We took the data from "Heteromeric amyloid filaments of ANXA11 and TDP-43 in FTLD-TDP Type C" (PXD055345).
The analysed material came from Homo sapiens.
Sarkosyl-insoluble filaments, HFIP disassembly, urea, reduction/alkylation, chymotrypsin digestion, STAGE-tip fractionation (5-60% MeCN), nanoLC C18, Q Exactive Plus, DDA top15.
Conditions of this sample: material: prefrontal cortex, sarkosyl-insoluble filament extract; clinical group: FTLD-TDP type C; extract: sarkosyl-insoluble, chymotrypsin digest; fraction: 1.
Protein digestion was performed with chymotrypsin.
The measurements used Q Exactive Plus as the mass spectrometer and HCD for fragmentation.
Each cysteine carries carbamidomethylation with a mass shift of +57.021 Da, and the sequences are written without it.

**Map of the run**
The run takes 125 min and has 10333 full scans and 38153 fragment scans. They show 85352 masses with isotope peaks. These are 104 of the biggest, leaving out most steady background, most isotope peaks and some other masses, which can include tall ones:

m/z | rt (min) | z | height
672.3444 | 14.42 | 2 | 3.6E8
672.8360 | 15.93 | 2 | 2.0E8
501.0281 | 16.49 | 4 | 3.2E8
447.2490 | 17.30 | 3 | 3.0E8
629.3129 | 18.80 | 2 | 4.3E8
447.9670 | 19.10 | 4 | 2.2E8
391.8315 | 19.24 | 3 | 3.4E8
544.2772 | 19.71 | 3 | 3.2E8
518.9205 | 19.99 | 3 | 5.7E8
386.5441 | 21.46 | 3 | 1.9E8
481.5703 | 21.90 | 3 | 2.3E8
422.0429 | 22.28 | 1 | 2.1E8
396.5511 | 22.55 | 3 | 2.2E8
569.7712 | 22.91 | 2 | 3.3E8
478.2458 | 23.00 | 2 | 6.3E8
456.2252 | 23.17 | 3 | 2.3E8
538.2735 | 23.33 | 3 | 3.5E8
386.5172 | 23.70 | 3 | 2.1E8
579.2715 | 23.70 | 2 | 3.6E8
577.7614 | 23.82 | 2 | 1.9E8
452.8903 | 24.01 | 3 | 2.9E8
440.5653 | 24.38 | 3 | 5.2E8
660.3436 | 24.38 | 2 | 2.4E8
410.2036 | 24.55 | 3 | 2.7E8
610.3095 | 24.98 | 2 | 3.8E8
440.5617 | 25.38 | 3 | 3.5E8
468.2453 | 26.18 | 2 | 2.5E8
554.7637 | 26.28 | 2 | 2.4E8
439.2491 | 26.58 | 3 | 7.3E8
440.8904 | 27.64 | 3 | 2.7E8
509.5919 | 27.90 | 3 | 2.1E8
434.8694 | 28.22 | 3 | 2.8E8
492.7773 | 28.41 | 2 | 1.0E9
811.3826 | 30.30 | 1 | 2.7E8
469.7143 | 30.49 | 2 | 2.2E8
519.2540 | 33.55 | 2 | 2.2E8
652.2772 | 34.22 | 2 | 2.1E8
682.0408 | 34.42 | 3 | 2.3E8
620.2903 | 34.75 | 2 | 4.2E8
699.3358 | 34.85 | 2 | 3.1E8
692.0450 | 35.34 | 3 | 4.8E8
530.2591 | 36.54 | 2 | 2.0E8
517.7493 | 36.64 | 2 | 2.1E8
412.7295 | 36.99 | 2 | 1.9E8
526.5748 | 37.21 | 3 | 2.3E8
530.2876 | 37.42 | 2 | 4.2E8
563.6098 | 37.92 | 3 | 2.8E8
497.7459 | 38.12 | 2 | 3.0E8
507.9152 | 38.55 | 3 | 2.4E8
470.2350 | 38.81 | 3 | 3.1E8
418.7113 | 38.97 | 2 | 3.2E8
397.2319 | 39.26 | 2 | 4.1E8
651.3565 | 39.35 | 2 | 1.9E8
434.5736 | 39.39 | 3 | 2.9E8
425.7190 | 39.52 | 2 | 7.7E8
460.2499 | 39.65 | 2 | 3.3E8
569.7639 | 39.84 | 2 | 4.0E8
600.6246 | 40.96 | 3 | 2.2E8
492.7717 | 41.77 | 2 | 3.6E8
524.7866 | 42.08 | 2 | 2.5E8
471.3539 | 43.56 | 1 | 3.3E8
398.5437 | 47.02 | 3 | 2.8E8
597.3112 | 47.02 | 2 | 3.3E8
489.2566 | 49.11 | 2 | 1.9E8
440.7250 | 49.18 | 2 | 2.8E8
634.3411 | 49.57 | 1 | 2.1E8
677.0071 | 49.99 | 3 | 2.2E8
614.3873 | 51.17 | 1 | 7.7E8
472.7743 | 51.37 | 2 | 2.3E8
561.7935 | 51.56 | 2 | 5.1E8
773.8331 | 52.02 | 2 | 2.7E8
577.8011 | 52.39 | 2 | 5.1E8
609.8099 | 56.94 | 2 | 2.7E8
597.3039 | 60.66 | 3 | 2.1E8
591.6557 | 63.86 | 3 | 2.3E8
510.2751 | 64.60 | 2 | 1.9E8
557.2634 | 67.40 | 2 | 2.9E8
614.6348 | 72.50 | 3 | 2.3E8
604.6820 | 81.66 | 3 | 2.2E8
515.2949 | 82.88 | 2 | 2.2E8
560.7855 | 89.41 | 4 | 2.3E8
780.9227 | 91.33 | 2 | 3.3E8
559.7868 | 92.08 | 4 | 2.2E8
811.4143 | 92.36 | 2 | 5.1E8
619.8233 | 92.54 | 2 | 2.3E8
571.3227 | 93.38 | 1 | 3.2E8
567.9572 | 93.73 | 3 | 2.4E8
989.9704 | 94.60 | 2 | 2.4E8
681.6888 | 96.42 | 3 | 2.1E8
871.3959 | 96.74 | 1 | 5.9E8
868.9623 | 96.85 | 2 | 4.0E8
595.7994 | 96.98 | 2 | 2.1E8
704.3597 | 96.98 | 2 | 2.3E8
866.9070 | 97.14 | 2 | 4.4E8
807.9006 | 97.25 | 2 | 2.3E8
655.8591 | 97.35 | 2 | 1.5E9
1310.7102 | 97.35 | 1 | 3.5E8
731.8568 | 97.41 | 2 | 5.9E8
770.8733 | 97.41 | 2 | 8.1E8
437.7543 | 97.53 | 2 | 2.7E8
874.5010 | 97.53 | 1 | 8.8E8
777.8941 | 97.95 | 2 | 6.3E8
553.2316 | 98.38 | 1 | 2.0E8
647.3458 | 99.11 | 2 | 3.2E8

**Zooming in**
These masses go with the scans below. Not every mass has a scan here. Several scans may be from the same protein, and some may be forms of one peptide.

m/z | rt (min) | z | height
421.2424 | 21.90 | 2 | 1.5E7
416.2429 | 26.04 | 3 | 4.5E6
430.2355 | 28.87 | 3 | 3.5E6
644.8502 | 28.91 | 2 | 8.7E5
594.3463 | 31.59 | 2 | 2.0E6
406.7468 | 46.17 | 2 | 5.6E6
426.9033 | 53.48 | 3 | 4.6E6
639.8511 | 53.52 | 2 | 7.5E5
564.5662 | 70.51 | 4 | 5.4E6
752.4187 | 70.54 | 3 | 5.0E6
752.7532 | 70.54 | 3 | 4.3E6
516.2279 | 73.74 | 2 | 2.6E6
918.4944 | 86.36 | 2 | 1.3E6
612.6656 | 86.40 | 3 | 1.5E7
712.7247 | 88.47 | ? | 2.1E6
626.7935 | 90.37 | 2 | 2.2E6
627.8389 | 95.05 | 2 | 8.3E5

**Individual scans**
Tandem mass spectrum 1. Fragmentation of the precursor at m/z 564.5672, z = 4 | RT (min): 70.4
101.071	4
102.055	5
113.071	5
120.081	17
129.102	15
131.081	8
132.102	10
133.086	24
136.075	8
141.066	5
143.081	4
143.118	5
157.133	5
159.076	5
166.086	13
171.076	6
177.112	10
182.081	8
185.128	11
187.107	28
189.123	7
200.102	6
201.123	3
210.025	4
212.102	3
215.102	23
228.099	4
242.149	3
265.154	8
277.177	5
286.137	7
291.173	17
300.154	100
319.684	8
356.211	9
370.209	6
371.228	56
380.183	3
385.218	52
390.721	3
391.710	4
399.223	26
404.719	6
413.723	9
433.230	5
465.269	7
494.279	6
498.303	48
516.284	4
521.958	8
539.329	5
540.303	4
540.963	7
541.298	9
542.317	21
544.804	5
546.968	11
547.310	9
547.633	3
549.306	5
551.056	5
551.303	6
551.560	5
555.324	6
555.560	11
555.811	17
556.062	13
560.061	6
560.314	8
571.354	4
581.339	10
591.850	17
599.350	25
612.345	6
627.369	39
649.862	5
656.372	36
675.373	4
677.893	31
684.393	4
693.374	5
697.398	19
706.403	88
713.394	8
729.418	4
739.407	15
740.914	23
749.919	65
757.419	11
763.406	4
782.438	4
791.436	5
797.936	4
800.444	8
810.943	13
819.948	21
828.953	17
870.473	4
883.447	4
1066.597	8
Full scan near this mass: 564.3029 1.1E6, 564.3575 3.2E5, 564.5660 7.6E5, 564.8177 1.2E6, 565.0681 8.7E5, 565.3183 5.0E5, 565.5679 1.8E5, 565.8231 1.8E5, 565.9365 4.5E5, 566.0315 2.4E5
Fragment matches: 132.102 y(1) +L, 542.317 y(9) 2+, 591.850 y(10) 2+ +V, 627.369 y(11) 2+ +A, 677.893 y(12) 2+ +T, 706.403 y(13) 2+ +G, 749.919 y(14) 2+ +S, 800.444 y(15) 2+ +T, 828.953 y(16) 2+ +G, 385.218 b(3) +RLD, 498.303 b(4) +L, 599.350 b(5) +T, 656.372 b(6) +G, 757.419 b(7) +T, 1066.597 y(9)-NH3, 697.398 y(13)-H2O 2+, 740.914 y(14)-H2O 2+, 791.436 y(15)-H2O 2+, 819.948 y(16)-H2O 2+, 870.473 y(17)-H2O 2+, 581.339 b(5)-H2O, 291.173 b(5)-H2O 2+, 319.684 b(6)-H2O 2+, 739.407 b(7)-H2O, 370.209 b(7)-H2O 2+, 413.723 b(8)-H2O 2+, 571.354 a(5), 560.061 parent-H2O 4+, 560.314 parent-NH3 4+, 131.081 int(TG-CO), 141.066 int(TG-H2O), 159.076 int(TG), 242.149 int(IQ), 101.071 immonium Q, 102.055 immonium E
Proposed peptide: RLDLTGTSGTAVPARREIQTL
Est. probability: 99%
Runners-up: none found
Protein: Heat shock 70 kDa protein 12A (HSPA12A, O43301)

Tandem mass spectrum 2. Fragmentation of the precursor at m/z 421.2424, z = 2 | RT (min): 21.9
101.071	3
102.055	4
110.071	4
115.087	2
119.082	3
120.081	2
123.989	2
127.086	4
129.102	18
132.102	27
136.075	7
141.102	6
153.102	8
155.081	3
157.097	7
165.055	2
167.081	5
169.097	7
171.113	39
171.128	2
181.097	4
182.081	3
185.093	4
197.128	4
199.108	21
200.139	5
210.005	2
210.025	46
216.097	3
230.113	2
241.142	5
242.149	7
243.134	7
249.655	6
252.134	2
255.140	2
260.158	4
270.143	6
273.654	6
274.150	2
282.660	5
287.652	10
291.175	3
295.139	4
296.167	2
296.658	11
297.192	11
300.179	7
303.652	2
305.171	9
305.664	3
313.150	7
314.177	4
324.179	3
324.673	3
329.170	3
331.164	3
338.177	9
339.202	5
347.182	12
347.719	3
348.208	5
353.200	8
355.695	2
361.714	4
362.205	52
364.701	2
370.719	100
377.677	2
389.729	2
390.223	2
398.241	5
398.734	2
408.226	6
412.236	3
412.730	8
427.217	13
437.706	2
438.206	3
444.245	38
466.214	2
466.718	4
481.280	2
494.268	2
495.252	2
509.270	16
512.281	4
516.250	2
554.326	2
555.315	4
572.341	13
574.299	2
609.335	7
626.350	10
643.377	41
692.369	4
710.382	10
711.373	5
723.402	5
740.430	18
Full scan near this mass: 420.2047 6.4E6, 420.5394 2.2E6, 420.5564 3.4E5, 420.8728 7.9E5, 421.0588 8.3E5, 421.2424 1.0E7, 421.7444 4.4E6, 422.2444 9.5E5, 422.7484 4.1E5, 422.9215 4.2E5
Fragment matches: 132.102 y(1) +L, 260.158 y(2) +Q, 444.245 y(4) +PS, 572.341 y(5) +K, 643.377 y(6) +A, 740.430 y(7) +P, 370.719 y(7) 2+, 199.108 b(2) +TP, 270.143 b(3) +A, 398.241 b(4) +K, 710.382 b(7) +PSQ, 355.695 b(7) 2+, 243.134 y(2)-NH3, 427.217 y(4)-NH3, 554.326 y(5)-H2O, 555.315 y(5)-NH3, 626.350 y(6)-NH3, 723.402 y(7)-NH3, 361.714 y(7)-H2O 2+, 362.205 y(7)-NH3 2+, 181.097 b(2)-H2O, 252.134 b(3)-H2O, 282.660 b(6)-H2O 2+, 692.369 b(7)-H2O, 347.182 b(7)-NH3 2+, 171.113 a(2), 242.149 a(3), 412.236 parent-H2O 2+, 412.730 parent-NH3 2+, 141.102 int(PA-CO), 157.097 int(PS-CO), 167.081 int(PS-H2O), 169.097 int(PA), 185.093 int(PS), 200.139 int(AK), 216.097 int(SQ), 295.139 int(PSQ-H2O), 297.192 int(PAK), 313.150 int(PSQ), 481.280 int(PAKPS), 609.335 int(PAKPSQ), 101.071 immonium Q
Proposed peptide: TPAKPSQL
Est. probability: 99%
Runners-up: none found
Protein: Heat shock 70 kDa protein 12A (HSPA12A, O43301)

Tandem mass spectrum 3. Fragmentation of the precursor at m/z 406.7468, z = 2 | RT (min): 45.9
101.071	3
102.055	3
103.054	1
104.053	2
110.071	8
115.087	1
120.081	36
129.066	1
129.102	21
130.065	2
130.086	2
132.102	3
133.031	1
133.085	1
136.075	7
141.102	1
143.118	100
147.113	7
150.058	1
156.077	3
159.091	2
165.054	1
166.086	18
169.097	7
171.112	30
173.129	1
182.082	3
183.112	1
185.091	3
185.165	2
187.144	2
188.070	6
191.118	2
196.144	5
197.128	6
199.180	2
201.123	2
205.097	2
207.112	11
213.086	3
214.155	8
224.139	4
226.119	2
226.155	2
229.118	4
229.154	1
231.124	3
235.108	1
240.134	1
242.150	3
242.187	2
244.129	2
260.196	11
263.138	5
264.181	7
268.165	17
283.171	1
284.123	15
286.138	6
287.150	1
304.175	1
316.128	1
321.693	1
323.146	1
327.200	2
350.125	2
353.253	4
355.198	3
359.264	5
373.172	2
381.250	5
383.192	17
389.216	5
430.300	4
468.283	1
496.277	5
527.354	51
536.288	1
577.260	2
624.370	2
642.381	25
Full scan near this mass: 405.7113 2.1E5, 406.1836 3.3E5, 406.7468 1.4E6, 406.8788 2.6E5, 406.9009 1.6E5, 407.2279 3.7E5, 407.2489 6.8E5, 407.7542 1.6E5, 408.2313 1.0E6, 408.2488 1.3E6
Fragment matches: 147.113 y(1) +K, 260.196 y(2) +I, 359.264 y(3) +V, 430.300 y(4) +A, 527.354 y(5) +P, 264.181 y(5) 2+, 642.381 y(6) +D, 321.693 y(6) 2+, 171.112 b(2) +GL, 286.138 b(3) +D, 383.192 b(4) +P, 129.102 y(1)-H2O, 130.086 y(1)-NH3, 242.187 y(2)-H2O, 624.370 y(6)-H2O, 143.118 a(2), 355.198 a(4), 141.102 int(PA-CO), 169.097 int(PA), 185.091 int(DP-CO), 201.123 int(LD-CO), 213.086 int(DP), 229.118 int(LD), 268.165 int(PAV), 284.123 int(DPA), 381.250 int(PAVI)
Proposed peptide: GLDPAVIK
Est. probability: 99%
Runners-up: none found
Protein: Heat shock 70 kDa protein 12A (HSPA12A, O43301)

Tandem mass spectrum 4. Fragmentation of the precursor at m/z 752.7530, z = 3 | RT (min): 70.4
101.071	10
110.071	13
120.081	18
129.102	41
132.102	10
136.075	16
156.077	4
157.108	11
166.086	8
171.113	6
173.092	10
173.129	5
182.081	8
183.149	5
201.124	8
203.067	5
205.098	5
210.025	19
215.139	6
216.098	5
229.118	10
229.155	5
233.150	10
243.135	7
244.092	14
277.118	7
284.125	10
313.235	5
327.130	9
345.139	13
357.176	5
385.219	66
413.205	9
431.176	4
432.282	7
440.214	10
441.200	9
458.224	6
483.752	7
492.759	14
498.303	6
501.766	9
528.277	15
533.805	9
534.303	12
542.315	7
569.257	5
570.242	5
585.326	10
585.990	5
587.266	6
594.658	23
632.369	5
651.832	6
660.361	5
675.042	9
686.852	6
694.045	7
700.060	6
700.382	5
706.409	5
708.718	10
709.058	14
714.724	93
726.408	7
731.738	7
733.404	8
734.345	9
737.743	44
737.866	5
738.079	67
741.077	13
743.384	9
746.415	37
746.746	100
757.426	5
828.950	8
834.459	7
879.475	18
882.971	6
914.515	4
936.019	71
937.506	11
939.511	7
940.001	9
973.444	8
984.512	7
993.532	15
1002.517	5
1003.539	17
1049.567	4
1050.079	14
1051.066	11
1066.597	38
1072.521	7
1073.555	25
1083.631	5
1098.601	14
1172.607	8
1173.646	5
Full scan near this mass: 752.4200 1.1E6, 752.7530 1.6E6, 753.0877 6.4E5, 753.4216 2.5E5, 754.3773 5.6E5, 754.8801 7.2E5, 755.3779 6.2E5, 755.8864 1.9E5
Fragment matches: 132.102 y(1) +L, 233.150 y(2) +T, 1083.631 y(9), 542.315 y(9) 2+, 706.409 y(13) 2+, 828.950 y(16) 2+ +GTS, 879.475 y(17) 2+ +T, 936.019 y(18) 2+ +L, 993.532 y(19) 2+ +D, 1050.079 y(20) 2+ +L, 700.382 y(20) 3+, 385.219 b(3) +RLD, 498.303 b(4) +L, 757.426 b(7) +TGT, 1002.517 b(10) +SGT, 501.766 b(10) 2+, 1073.555 b(11) +A, 215.139 y(2)-H2O, 585.326 y(5)-H2O, 1066.597 y(9)-NH3, 533.805 y(9)-NH3 2+, 984.512 b(10)-H2O, 492.759 b(10)-H2O 2+, 528.277 b(11)-H2O 2+, 882.971 b(17)-NH3 2+, 939.511 b(18)-NH3 2+, 1003.539 b(19)-NH3 2+, 746.415 parent-H2O 3+, 746.746 parent-NH3 3+, 171.113 int(AV), 173.092 int(TA), 201.124 int(LD-CO), 229.118 int(LD), 243.135 int(EI), 101.071 immonium Q, 534.303 y(9)-NH3 2+ M+1
Proposed peptide: RLDLTGTSGTAVPARREIQTL with an M+1 precursor
Est. probability: 99%
Runners-up: none found
Protein: Heat shock 70 kDa protein 12A (HSPA12A, O43301)

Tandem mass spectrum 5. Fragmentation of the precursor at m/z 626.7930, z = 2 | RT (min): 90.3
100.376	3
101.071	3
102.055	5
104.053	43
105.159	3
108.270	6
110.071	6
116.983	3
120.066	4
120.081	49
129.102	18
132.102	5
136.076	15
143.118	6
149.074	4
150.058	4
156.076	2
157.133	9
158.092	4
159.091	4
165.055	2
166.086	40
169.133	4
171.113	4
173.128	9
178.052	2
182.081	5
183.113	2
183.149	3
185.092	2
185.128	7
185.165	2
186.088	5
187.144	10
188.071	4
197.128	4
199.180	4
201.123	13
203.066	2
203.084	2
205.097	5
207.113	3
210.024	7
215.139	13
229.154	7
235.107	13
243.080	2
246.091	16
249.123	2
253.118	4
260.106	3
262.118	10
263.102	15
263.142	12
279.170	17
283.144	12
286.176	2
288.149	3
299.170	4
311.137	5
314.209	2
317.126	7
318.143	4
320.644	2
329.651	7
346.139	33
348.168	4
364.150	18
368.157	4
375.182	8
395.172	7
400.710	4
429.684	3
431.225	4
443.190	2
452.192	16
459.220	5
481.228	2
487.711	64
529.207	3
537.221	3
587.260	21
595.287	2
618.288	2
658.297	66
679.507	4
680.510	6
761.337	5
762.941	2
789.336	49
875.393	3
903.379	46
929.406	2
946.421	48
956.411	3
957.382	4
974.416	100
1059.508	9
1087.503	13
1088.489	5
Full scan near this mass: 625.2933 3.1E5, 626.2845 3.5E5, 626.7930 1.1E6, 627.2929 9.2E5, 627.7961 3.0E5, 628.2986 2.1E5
Fragment matches: 166.086 y(1) +F, 279.170 y(2) +L, 595.287 y(5) +MNA, 288.149 b(2) +RM, 375.182 b(3) +S, 587.260 b(5) +PD, 658.297 b(6) +A, 329.651 b(6) 2+, 789.336 b(7) +M, 395.172 b(7) 2+, 903.379 b(8) +N, 452.192 b(8) 2+, 974.416 b(9) +A, 487.711 b(9) 2+, 1087.503 b(10) +L, 320.644 b(6)-H2O 2+, 443.190 b(8)-H2O 2+, 956.411 b(9)-H2O, 957.382 b(9)-NH3, 761.337 a(7), 946.421 a(9), 1059.508 a(10), 157.133 int(AL-CO), 158.092 int(NA-CO), 185.092 int(SP), 185.128 int(AL), 186.088 int(NA), 203.084 int(AM), 246.091 int(MN), 299.170 int(NAL), 317.126 int(AMN), 529.207 int(PDAMN), 104.053 immonium M, 120.081 immonium F
Proposed peptide: RMSPDAMNALF
Est. probability: 99%
Runners-up: none found
Protein: Heat shock 70 kDa protein 12A (HSPA12A, O43301)

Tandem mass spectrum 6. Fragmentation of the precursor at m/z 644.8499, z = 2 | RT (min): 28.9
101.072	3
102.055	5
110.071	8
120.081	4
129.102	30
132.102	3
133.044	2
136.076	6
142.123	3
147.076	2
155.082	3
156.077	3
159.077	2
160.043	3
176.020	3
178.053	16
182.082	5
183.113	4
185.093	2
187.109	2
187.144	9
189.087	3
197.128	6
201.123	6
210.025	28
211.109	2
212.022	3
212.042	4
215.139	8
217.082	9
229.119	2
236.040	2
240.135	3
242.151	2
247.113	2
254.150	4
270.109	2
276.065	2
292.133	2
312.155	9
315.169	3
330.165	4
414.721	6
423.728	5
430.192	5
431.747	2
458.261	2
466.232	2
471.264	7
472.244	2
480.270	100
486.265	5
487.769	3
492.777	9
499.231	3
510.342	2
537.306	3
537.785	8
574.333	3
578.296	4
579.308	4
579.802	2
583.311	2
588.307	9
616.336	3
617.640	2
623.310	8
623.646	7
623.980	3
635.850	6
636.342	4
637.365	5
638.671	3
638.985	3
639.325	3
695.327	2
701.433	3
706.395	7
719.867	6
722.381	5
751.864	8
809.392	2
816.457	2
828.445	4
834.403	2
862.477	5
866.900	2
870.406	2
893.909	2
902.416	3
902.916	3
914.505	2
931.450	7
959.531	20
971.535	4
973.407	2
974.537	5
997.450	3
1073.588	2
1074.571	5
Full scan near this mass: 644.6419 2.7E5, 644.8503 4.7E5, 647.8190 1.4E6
Fragment matches: 132.102 y(1) +L, 578.296 y(5), 706.395 y(6) +K, 862.477 y(8) +GV, 431.747 y(8) 2+, 959.531 y(9) +P, 480.270 y(9) 2+, 1074.571 y(10) +D, 537.785 y(10) 2+, 588.307 y(11) 2+ +T, 215.139 b(2) +IT, 330.165 b(3) +D, 583.311 b(6) +PGV, 579.308 b(11) 2+, 471.264 y(9)-H2O 2+, 579.802 y(11)-NH3 2+, 197.128 b(2)-H2O, 312.155 b(3)-H2O, 466.232 b(5)-H2O, 187.144 a(2), 635.850 parent-H2O 2+, 636.342 parent-NH3 2+, 155.082 int(PG), 159.077 int(GT), 189.087 int(TD-CO), 217.082 int(TD), 254.150 int(PGV), 270.109 int(DPG), 510.342 int(PGVKK), 133.044 immonium C(cam)
Proposed peptide: ITDPGVKKCGTL
Est. probability: 99%
Runners-up: none found
Protein: Heat shock 70 kDa protein 12A (HSPA12A, O43301)

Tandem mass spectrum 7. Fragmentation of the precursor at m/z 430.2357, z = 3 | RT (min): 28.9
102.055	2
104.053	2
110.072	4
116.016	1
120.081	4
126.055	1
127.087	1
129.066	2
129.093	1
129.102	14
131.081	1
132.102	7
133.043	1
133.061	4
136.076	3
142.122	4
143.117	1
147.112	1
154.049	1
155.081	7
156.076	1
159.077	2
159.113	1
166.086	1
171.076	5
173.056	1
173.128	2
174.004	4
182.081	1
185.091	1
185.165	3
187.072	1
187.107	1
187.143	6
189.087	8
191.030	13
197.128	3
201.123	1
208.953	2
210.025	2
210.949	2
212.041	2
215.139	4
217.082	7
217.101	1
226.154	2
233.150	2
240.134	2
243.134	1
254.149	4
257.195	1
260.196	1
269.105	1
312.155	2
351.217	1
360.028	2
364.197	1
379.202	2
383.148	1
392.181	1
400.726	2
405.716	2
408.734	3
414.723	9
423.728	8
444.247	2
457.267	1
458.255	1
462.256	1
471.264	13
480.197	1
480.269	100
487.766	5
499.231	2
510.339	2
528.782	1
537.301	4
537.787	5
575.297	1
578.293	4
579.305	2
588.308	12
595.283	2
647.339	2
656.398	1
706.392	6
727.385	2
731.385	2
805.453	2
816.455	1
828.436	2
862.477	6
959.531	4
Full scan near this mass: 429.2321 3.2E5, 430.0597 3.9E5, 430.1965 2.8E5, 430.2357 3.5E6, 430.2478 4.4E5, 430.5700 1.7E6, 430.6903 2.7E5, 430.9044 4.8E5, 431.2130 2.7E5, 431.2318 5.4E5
Same neutral mass as scan 6, in a different charge state and at about the same time. Recurring here: scan 6's y(1), y(5), y(6), y(8), y(9), y(9) 2+, y(10) 2+ and y(11) 2+.
Fragment matches: 132.102 y(1) +L, 233.150 y(2) +T, 578.293 y(5) +KCG, 706.392 y(6) +K, 805.453 y(7) +V, 862.477 y(8) +G, 959.531 y(9) +P, 480.269 y(9) 2+, 537.787 y(10) 2+ +D, 588.308 y(11) 2+ +T, 215.139 b(2) +IT, 528.782 b(10) 2+, 579.305 b(11) 2+ +T, 471.264 y(9)-H2O 2+, 197.128 b(2)-H2O, 312.155 b(3)-H2O, 187.143 a(2), 127.087 int(PG-CO), 131.081 int(GT-CO), 155.081 int(PG), 159.077 int(GT), 189.087 int(TD-CO), 217.082 int(TD), 254.149 int(PGV), 257.195 int(KK), 510.339 int(PGVKK), 133.043 immonium C(cam)
Proposed peptide: ITDPGVKKCGTL
Est. probability: 99%
Runners-up: none found
Protein: Heat shock 70 kDa protein 12A (HSPA12A, O43301)

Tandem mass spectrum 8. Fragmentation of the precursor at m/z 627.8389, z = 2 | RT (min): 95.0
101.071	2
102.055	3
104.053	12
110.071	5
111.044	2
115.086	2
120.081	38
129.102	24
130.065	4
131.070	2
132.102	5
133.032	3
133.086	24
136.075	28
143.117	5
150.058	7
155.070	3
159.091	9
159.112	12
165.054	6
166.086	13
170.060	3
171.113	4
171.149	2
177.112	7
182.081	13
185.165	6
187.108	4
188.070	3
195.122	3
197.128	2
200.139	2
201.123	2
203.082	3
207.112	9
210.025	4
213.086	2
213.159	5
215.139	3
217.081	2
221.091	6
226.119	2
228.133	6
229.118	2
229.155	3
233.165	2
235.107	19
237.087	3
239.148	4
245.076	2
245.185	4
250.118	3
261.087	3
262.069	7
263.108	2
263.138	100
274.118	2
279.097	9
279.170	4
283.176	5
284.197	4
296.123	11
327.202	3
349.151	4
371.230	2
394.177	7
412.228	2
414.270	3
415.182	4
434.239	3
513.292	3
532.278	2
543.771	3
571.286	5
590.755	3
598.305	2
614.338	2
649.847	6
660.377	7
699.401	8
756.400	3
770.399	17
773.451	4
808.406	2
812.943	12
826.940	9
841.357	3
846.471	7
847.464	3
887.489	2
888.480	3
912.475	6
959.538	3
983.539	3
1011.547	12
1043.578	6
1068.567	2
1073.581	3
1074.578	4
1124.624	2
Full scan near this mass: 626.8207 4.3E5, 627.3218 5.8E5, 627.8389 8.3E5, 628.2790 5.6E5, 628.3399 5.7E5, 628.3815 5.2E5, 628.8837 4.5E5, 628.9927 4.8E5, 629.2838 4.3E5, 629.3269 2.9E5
Fragment matches: 182.081 y(1) +Y, 296.123 y(2) +N, 1068.567 y(9), 187.108 b(2) +SV, 414.270 b(4) +KV, 699.401 b(7) +GID, 846.471 b(8) +F, 279.097 y(2)-NH3, 159.112 a(2), 120.081 immonium F, 136.075 immonium Y
Proposed peptide: SVKVGIDFLNY
Est. probability: 95%
Runners-up: none found
Protein: Heat shock 70 kDa protein 12A (HSPA12A, O43301)

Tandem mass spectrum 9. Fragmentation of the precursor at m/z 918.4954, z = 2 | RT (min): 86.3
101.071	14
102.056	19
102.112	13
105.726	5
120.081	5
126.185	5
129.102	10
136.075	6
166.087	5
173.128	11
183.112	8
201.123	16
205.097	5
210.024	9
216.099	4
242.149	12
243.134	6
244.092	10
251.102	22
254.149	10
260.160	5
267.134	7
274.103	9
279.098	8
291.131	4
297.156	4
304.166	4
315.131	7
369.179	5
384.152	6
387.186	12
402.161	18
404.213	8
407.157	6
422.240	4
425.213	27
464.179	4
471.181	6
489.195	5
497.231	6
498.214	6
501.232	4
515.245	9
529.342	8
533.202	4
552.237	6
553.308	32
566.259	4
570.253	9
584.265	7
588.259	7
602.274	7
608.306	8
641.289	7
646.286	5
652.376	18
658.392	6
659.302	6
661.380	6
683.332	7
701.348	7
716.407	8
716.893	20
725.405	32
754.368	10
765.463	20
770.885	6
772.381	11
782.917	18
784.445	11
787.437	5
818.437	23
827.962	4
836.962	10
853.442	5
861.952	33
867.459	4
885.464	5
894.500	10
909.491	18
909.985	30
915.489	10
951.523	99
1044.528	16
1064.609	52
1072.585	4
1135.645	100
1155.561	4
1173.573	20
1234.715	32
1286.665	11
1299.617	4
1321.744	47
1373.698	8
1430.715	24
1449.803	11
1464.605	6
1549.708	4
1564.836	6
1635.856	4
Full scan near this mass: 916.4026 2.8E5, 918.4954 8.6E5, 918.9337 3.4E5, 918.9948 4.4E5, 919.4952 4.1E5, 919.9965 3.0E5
Fragment matches: 425.213 y(3) +RSY, 553.308 y(4) +K, 652.376 y(5) +V, 765.463 y(6) +L, 894.500 y(7) +E, 951.523 y(8) +G, 1064.609 y(9) +L, 1135.645 y(10) +A, 1234.715 y(11) +V, 1321.744 y(12) +S, 661.380 y(12) 2+, 1449.803 y(13) +Q, 725.405 y(13) 2+, 1564.836 y(14) +D, 782.917 y(14) 2+, 1635.856 y(15) +A, 818.437 y(15) 2+, 861.952 y(16) 2+ +S, 201.123 b(2) +IS, 387.186 b(4) +AD, 515.245 b(5) +Q, 602.274 b(6) +S, 701.348 b(7) +V, 772.381 b(8) +A, 885.464 b(9) +L, 784.445 b(15) 2+, 827.962 b(16) 2+ +S, 251.102 y(2)-H2O, 716.893 y(13)-NH3 2+, 853.442 y(16)-NH3 2+, 183.112 b(2)-H2O, 254.149 b(3)-H2O, 369.179 b(4)-H2O, 497.231 b(5)-H2O, 498.214 b(5)-NH3, 584.265 b(6)-H2O, 683.332 b(7)-H2O, 754.368 b(8)-H2O, 867.459 b(9)-H2O, 173.128 a(2), 909.491 parent-H2O 2+, 909.985 parent-NH3 2+, 216.099 int(QS), 242.149 int(ALG), 243.134 int(EL), 244.092 int(DQ), 274.103 int(SAD), 315.131 int(ADQ), 402.161 int(SADQ), 101.071 immonium Q, 102.056 immonium E, 136.075 immonium Y
Proposed peptide: ISADQSVALGELVKRSY
Est. probability: 99%
Runners-up: none found
Protein: Heat shock 70 kDa protein 12A (HSPA12A, O43301)

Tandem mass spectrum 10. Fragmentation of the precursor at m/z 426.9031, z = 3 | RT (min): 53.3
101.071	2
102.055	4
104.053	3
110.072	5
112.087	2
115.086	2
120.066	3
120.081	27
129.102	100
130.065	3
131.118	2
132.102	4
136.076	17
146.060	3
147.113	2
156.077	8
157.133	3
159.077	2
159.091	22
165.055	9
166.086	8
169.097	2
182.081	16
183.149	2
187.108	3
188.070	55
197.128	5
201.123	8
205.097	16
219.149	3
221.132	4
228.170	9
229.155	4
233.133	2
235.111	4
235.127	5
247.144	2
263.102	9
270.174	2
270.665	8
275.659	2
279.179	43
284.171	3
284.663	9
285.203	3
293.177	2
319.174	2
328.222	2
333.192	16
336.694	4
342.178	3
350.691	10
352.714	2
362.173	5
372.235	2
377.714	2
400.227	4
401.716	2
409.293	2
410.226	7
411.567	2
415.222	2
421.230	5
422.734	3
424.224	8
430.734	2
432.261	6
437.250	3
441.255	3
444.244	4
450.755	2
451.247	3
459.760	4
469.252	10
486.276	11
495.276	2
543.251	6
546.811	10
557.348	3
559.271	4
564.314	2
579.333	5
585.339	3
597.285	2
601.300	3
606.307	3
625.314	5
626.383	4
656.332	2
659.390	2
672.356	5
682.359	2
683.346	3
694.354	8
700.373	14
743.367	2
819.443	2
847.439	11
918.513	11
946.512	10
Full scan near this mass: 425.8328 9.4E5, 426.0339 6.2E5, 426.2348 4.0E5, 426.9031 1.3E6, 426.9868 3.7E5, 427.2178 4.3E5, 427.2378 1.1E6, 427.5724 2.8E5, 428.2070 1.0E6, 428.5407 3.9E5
Fragment matches: 205.097 y(1) +W, 333.192 y(2) +K, 432.261 y(3) +V, 579.333 y(4) +F, 694.354 y(5) +D, 285.203 b(2) +RK, 372.235 b(3) +S, 486.276 b(4) +N, 585.339 b(5) +V, 293.177 b(5) 2+, 700.373 b(6) +D, 350.691 b(6) 2+, 847.439 b(7) +F, 424.224 b(7) 2+, 946.512 b(8) +V, 469.252 b(4)-NH3, 235.127 b(4)-NH3 2+, 284.171 b(5)-H2O 2+, 284.663 b(5)-NH3 2+, 682.359 b(6)-H2O, 683.346 b(6)-NH3, 342.178 b(6)-NH3 2+, 415.222 b(7)-H2O 2+, 557.348 a(5), 819.443 a(7), 918.513 a(8), 421.230 parent-NH3 3+, 362.173 int(VDF), 112.087 immonium R-NH3, 120.081 immonium F, 159.091 immonium W
Proposed peptide: RKSNVDFVKW
Est. probability: 99%
Runners-up: none found
Protein: Heat shock 70 kDa protein 12A (HSPA12A, O43301)

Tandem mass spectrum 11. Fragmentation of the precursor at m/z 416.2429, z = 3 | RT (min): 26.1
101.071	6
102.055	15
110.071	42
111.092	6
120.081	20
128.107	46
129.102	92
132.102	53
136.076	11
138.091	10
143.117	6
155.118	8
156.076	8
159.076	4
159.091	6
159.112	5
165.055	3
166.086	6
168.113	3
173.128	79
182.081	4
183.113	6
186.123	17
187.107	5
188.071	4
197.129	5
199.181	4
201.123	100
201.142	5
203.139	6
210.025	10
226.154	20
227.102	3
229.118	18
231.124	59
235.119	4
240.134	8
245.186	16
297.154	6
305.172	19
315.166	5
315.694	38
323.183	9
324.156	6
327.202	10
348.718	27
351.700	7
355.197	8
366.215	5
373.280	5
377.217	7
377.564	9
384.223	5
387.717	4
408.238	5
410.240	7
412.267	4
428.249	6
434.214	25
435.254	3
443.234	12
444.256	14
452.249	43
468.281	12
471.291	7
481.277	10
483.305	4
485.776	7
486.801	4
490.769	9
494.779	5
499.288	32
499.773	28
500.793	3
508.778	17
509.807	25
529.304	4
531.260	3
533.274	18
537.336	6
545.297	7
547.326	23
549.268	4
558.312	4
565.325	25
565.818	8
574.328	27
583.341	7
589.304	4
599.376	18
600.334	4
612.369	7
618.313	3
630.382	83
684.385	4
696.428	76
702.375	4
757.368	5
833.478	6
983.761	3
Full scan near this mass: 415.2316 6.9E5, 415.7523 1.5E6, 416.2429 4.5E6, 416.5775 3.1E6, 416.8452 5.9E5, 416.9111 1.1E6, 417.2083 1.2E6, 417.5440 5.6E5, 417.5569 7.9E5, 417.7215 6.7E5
Fragment matches: 132.102 y(1) +L, 245.186 y(2) +L, 373.280 y(3) +K, 599.376 y(5) +PE, 696.428 y(6) +P, 348.718 y(6) 2+, 509.807 y(9) 2+ +GKH, 574.328 y(10) 2+ +E, 229.118 b(2) +VE, 558.312 b(10) 2+, 408.238 y(7)-H2O 2+, 565.325 y(10)-H2O 2+, 565.818 y(10)-NH3 2+, 201.123 a(2), 410.240 parent-H2O 3+, 297.154 int(EGK-H2O), 315.166 int(EGK), 323.183 int(GKH), 324.156 int(PPE), 355.197 int(PEK), 452.249 int(PPEK), 468.281 int(PEKL), 102.055 immonium E, 110.071 immonium H
Proposed peptide: VEGKHPPEKLL
Est. probability: 99%
Runners-up: none found
Protein: Heat shock 70 kDa protein 12A (HSPA12A, O43301)

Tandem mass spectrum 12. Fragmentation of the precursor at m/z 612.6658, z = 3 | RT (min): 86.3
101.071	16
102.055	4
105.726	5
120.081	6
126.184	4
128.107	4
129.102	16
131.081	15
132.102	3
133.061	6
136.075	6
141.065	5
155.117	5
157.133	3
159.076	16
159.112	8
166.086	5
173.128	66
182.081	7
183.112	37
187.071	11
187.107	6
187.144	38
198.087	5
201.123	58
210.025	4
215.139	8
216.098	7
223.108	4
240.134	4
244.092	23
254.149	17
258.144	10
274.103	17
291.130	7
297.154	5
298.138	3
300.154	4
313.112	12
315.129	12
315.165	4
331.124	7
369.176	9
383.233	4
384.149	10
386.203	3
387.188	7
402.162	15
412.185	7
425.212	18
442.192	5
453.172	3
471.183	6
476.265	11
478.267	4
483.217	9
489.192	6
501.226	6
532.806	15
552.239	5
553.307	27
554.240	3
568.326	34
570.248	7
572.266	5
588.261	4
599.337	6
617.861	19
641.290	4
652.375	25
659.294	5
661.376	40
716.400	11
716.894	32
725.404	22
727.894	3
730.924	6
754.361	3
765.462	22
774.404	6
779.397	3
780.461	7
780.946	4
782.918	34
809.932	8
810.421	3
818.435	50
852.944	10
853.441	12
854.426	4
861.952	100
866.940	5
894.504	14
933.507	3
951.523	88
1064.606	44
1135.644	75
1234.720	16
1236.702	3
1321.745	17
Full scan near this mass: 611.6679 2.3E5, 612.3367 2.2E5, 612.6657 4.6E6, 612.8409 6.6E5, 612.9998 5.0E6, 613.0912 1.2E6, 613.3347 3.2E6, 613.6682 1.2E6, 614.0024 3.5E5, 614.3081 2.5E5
Same neutral mass as scan 9, in a different charge state and at about the same time. Shared peaks include scan 9's y(10), y(11), y(12), y(12) 2+, y(13) 2+, y(14) 2+, y(15) 2+ and y(16) 2+.
Fragment matches: 182.081 y(1) +Y, 425.212 y(3) +RS, 553.307 y(4) +K, 652.375 y(5) +V, 765.462 y(6) +L, 383.233 y(6) 2+, 894.504 y(7) +E, 951.523 y(8) +G, 476.265 y(8) 2+, 1064.606 y(9) +L, 532.806 y(9) 2+, 1135.644 y(10) +A, 568.326 y(10) 2+, 1234.720 y(11) +V, 617.861 y(11) 2+, 1321.745 y(12) +S, 661.376 y(12) 2+, 725.404 y(13) 2+ +Q, 782.918 y(14) 2+ +D, 818.435 y(15) 2+ +A, 861.952 y(16) 2+ +S, 201.123 b(2) +IS, 387.188 b(4) +AD, 933.507 y(8)-H2O, 716.400 y(13)-H2O 2+, 716.894 y(13)-NH3 2+, 774.404 y(14)-NH3 2+, 852.944 y(16)-H2O 2+, 853.441 y(16)-NH3 2+, 183.112 b(2)-H2O, 254.149 b(3)-H2O, 369.176 b(4)-H2O, 173.128 a(2), 131.081 int(SA-CO), 141.065 int(SA-H2O), 159.076 int(SA), 159.112 int(SV-CO), 187.071 int(AD), 187.107 int(SV), 198.087 int(QS-H2O), 216.098 int(QS), 240.134 int(SVA-H2O), 244.092 int(DQ), 258.144 int(SVA), 274.103 int(SAD), 297.154 int(QSV-H2O), 300.154 int(LGE), 313.112 int(DQS-H2O), 315.129 int(ADQ), 315.165 int(QSV), 331.124 int(DQS), 386.203 int(QSVA), 402.162 int(SADQ), 101.071 immonium Q, 102.055 immonium E, 136.075 immonium Y
Proposed peptide: ISADQSVALGELVKRSY
Est. probability: 99%
Runners-up: none found
Protein: Heat shock 70 kDa protein 12A (HSPA12A, O43301)

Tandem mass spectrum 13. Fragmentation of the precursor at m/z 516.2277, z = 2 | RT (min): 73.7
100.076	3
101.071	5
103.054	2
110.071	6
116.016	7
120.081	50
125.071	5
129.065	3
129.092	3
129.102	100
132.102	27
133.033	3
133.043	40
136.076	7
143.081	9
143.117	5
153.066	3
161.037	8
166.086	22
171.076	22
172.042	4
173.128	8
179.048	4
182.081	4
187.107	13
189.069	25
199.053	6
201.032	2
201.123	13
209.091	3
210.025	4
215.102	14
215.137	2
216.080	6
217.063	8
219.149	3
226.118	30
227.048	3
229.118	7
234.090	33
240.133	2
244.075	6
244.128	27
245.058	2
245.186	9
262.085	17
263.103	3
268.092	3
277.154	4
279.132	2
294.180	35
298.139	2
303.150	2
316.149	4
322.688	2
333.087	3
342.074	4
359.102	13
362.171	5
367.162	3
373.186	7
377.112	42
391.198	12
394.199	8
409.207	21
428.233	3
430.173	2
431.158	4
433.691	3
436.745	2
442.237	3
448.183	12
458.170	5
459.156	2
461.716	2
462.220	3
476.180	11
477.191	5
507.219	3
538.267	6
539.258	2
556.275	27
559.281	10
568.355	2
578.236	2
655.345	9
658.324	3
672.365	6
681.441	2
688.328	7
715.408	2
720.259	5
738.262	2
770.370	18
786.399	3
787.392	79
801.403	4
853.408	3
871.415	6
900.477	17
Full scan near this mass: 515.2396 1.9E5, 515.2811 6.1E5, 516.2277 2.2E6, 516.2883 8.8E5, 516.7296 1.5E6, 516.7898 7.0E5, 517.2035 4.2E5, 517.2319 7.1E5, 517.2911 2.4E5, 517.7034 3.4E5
Fragment matches: 166.086 y(1) +F, 294.180 y(2) +K, 409.207 y(3) +D, 556.275 y(4) +F, 655.345 y(5) +V, 770.370 y(6) +D, 871.415 y(7) +T, 262.085 b(2) +CT, 377.112 b(3) +D, 476.180 b(4) +V, 433.691 b(7) 2+ +FDK, 277.154 y(2)-NH3, 391.198 y(3)-H2O, 538.267 y(4)-H2O, 853.408 y(7)-H2O, 244.075 b(2)-H2O, 359.102 b(3)-H2O, 458.170 b(4)-H2O, 720.259 b(6)-H2O, 133.043 a(1), 234.090 a(2), 448.183 a(4), 507.219 parent-H2O 2+, 298.139 int(TDV-H2O), 316.149 int(TDV), 362.171 int(DVF), 120.081 immonium F
Proposed peptide: CTDVFDKF
Est. probability: 99%
Runners-up: none found
Protein: Heat shock 70 kDa protein 12A (HSPA12A, O43301)

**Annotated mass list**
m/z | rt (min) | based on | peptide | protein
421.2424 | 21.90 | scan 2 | TPAKPSQL | HSPA12A
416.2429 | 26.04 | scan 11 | VEGKHPPEKLL | HSPA12A
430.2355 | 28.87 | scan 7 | ITDPGVKKCGTL | HSPA12A
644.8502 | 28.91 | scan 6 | ITDPGVKKCGTL | HSPA12A
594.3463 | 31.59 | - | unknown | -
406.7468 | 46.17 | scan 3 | GLDPAVIK | HSPA12A
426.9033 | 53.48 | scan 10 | RKSNVDFVKW | HSPA12A
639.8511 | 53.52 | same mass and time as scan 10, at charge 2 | RKSNVDFVKW | HSPA12A
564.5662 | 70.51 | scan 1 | RLDLTGTSGTAVPARREIQTL | HSPA12A
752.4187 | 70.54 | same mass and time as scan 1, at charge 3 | RLDLTGTSGTAVPARREIQTL | HSPA12A
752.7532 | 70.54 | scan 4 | RLDLTGTSGTAVPARREIQTL with an M+1 precursor | HSPA12A
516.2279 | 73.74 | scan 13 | CTDVFDKF | HSPA12A
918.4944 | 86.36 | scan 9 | ISADQSVALGELVKRSY | HSPA12A
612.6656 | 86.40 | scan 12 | ISADQSVALGELVKRSY | HSPA12A
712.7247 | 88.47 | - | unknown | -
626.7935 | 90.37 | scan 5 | RMSPDAMNALF | HSPA12A
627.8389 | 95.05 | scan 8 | SVKVGIDFLNY | HSPA12A

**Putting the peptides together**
- Scans 1, 2, 3, 4, 5, 6, 7, 8, 9, 10, 11, 12 and 13: 10 peptides of Heat shock 70 kDa protein 12A (HSPA12A, O43301). These scans cover residues 426-435, 442-452, 522-529, 546-556, 564-596, 613-645 and 665-675 of its 675 residues.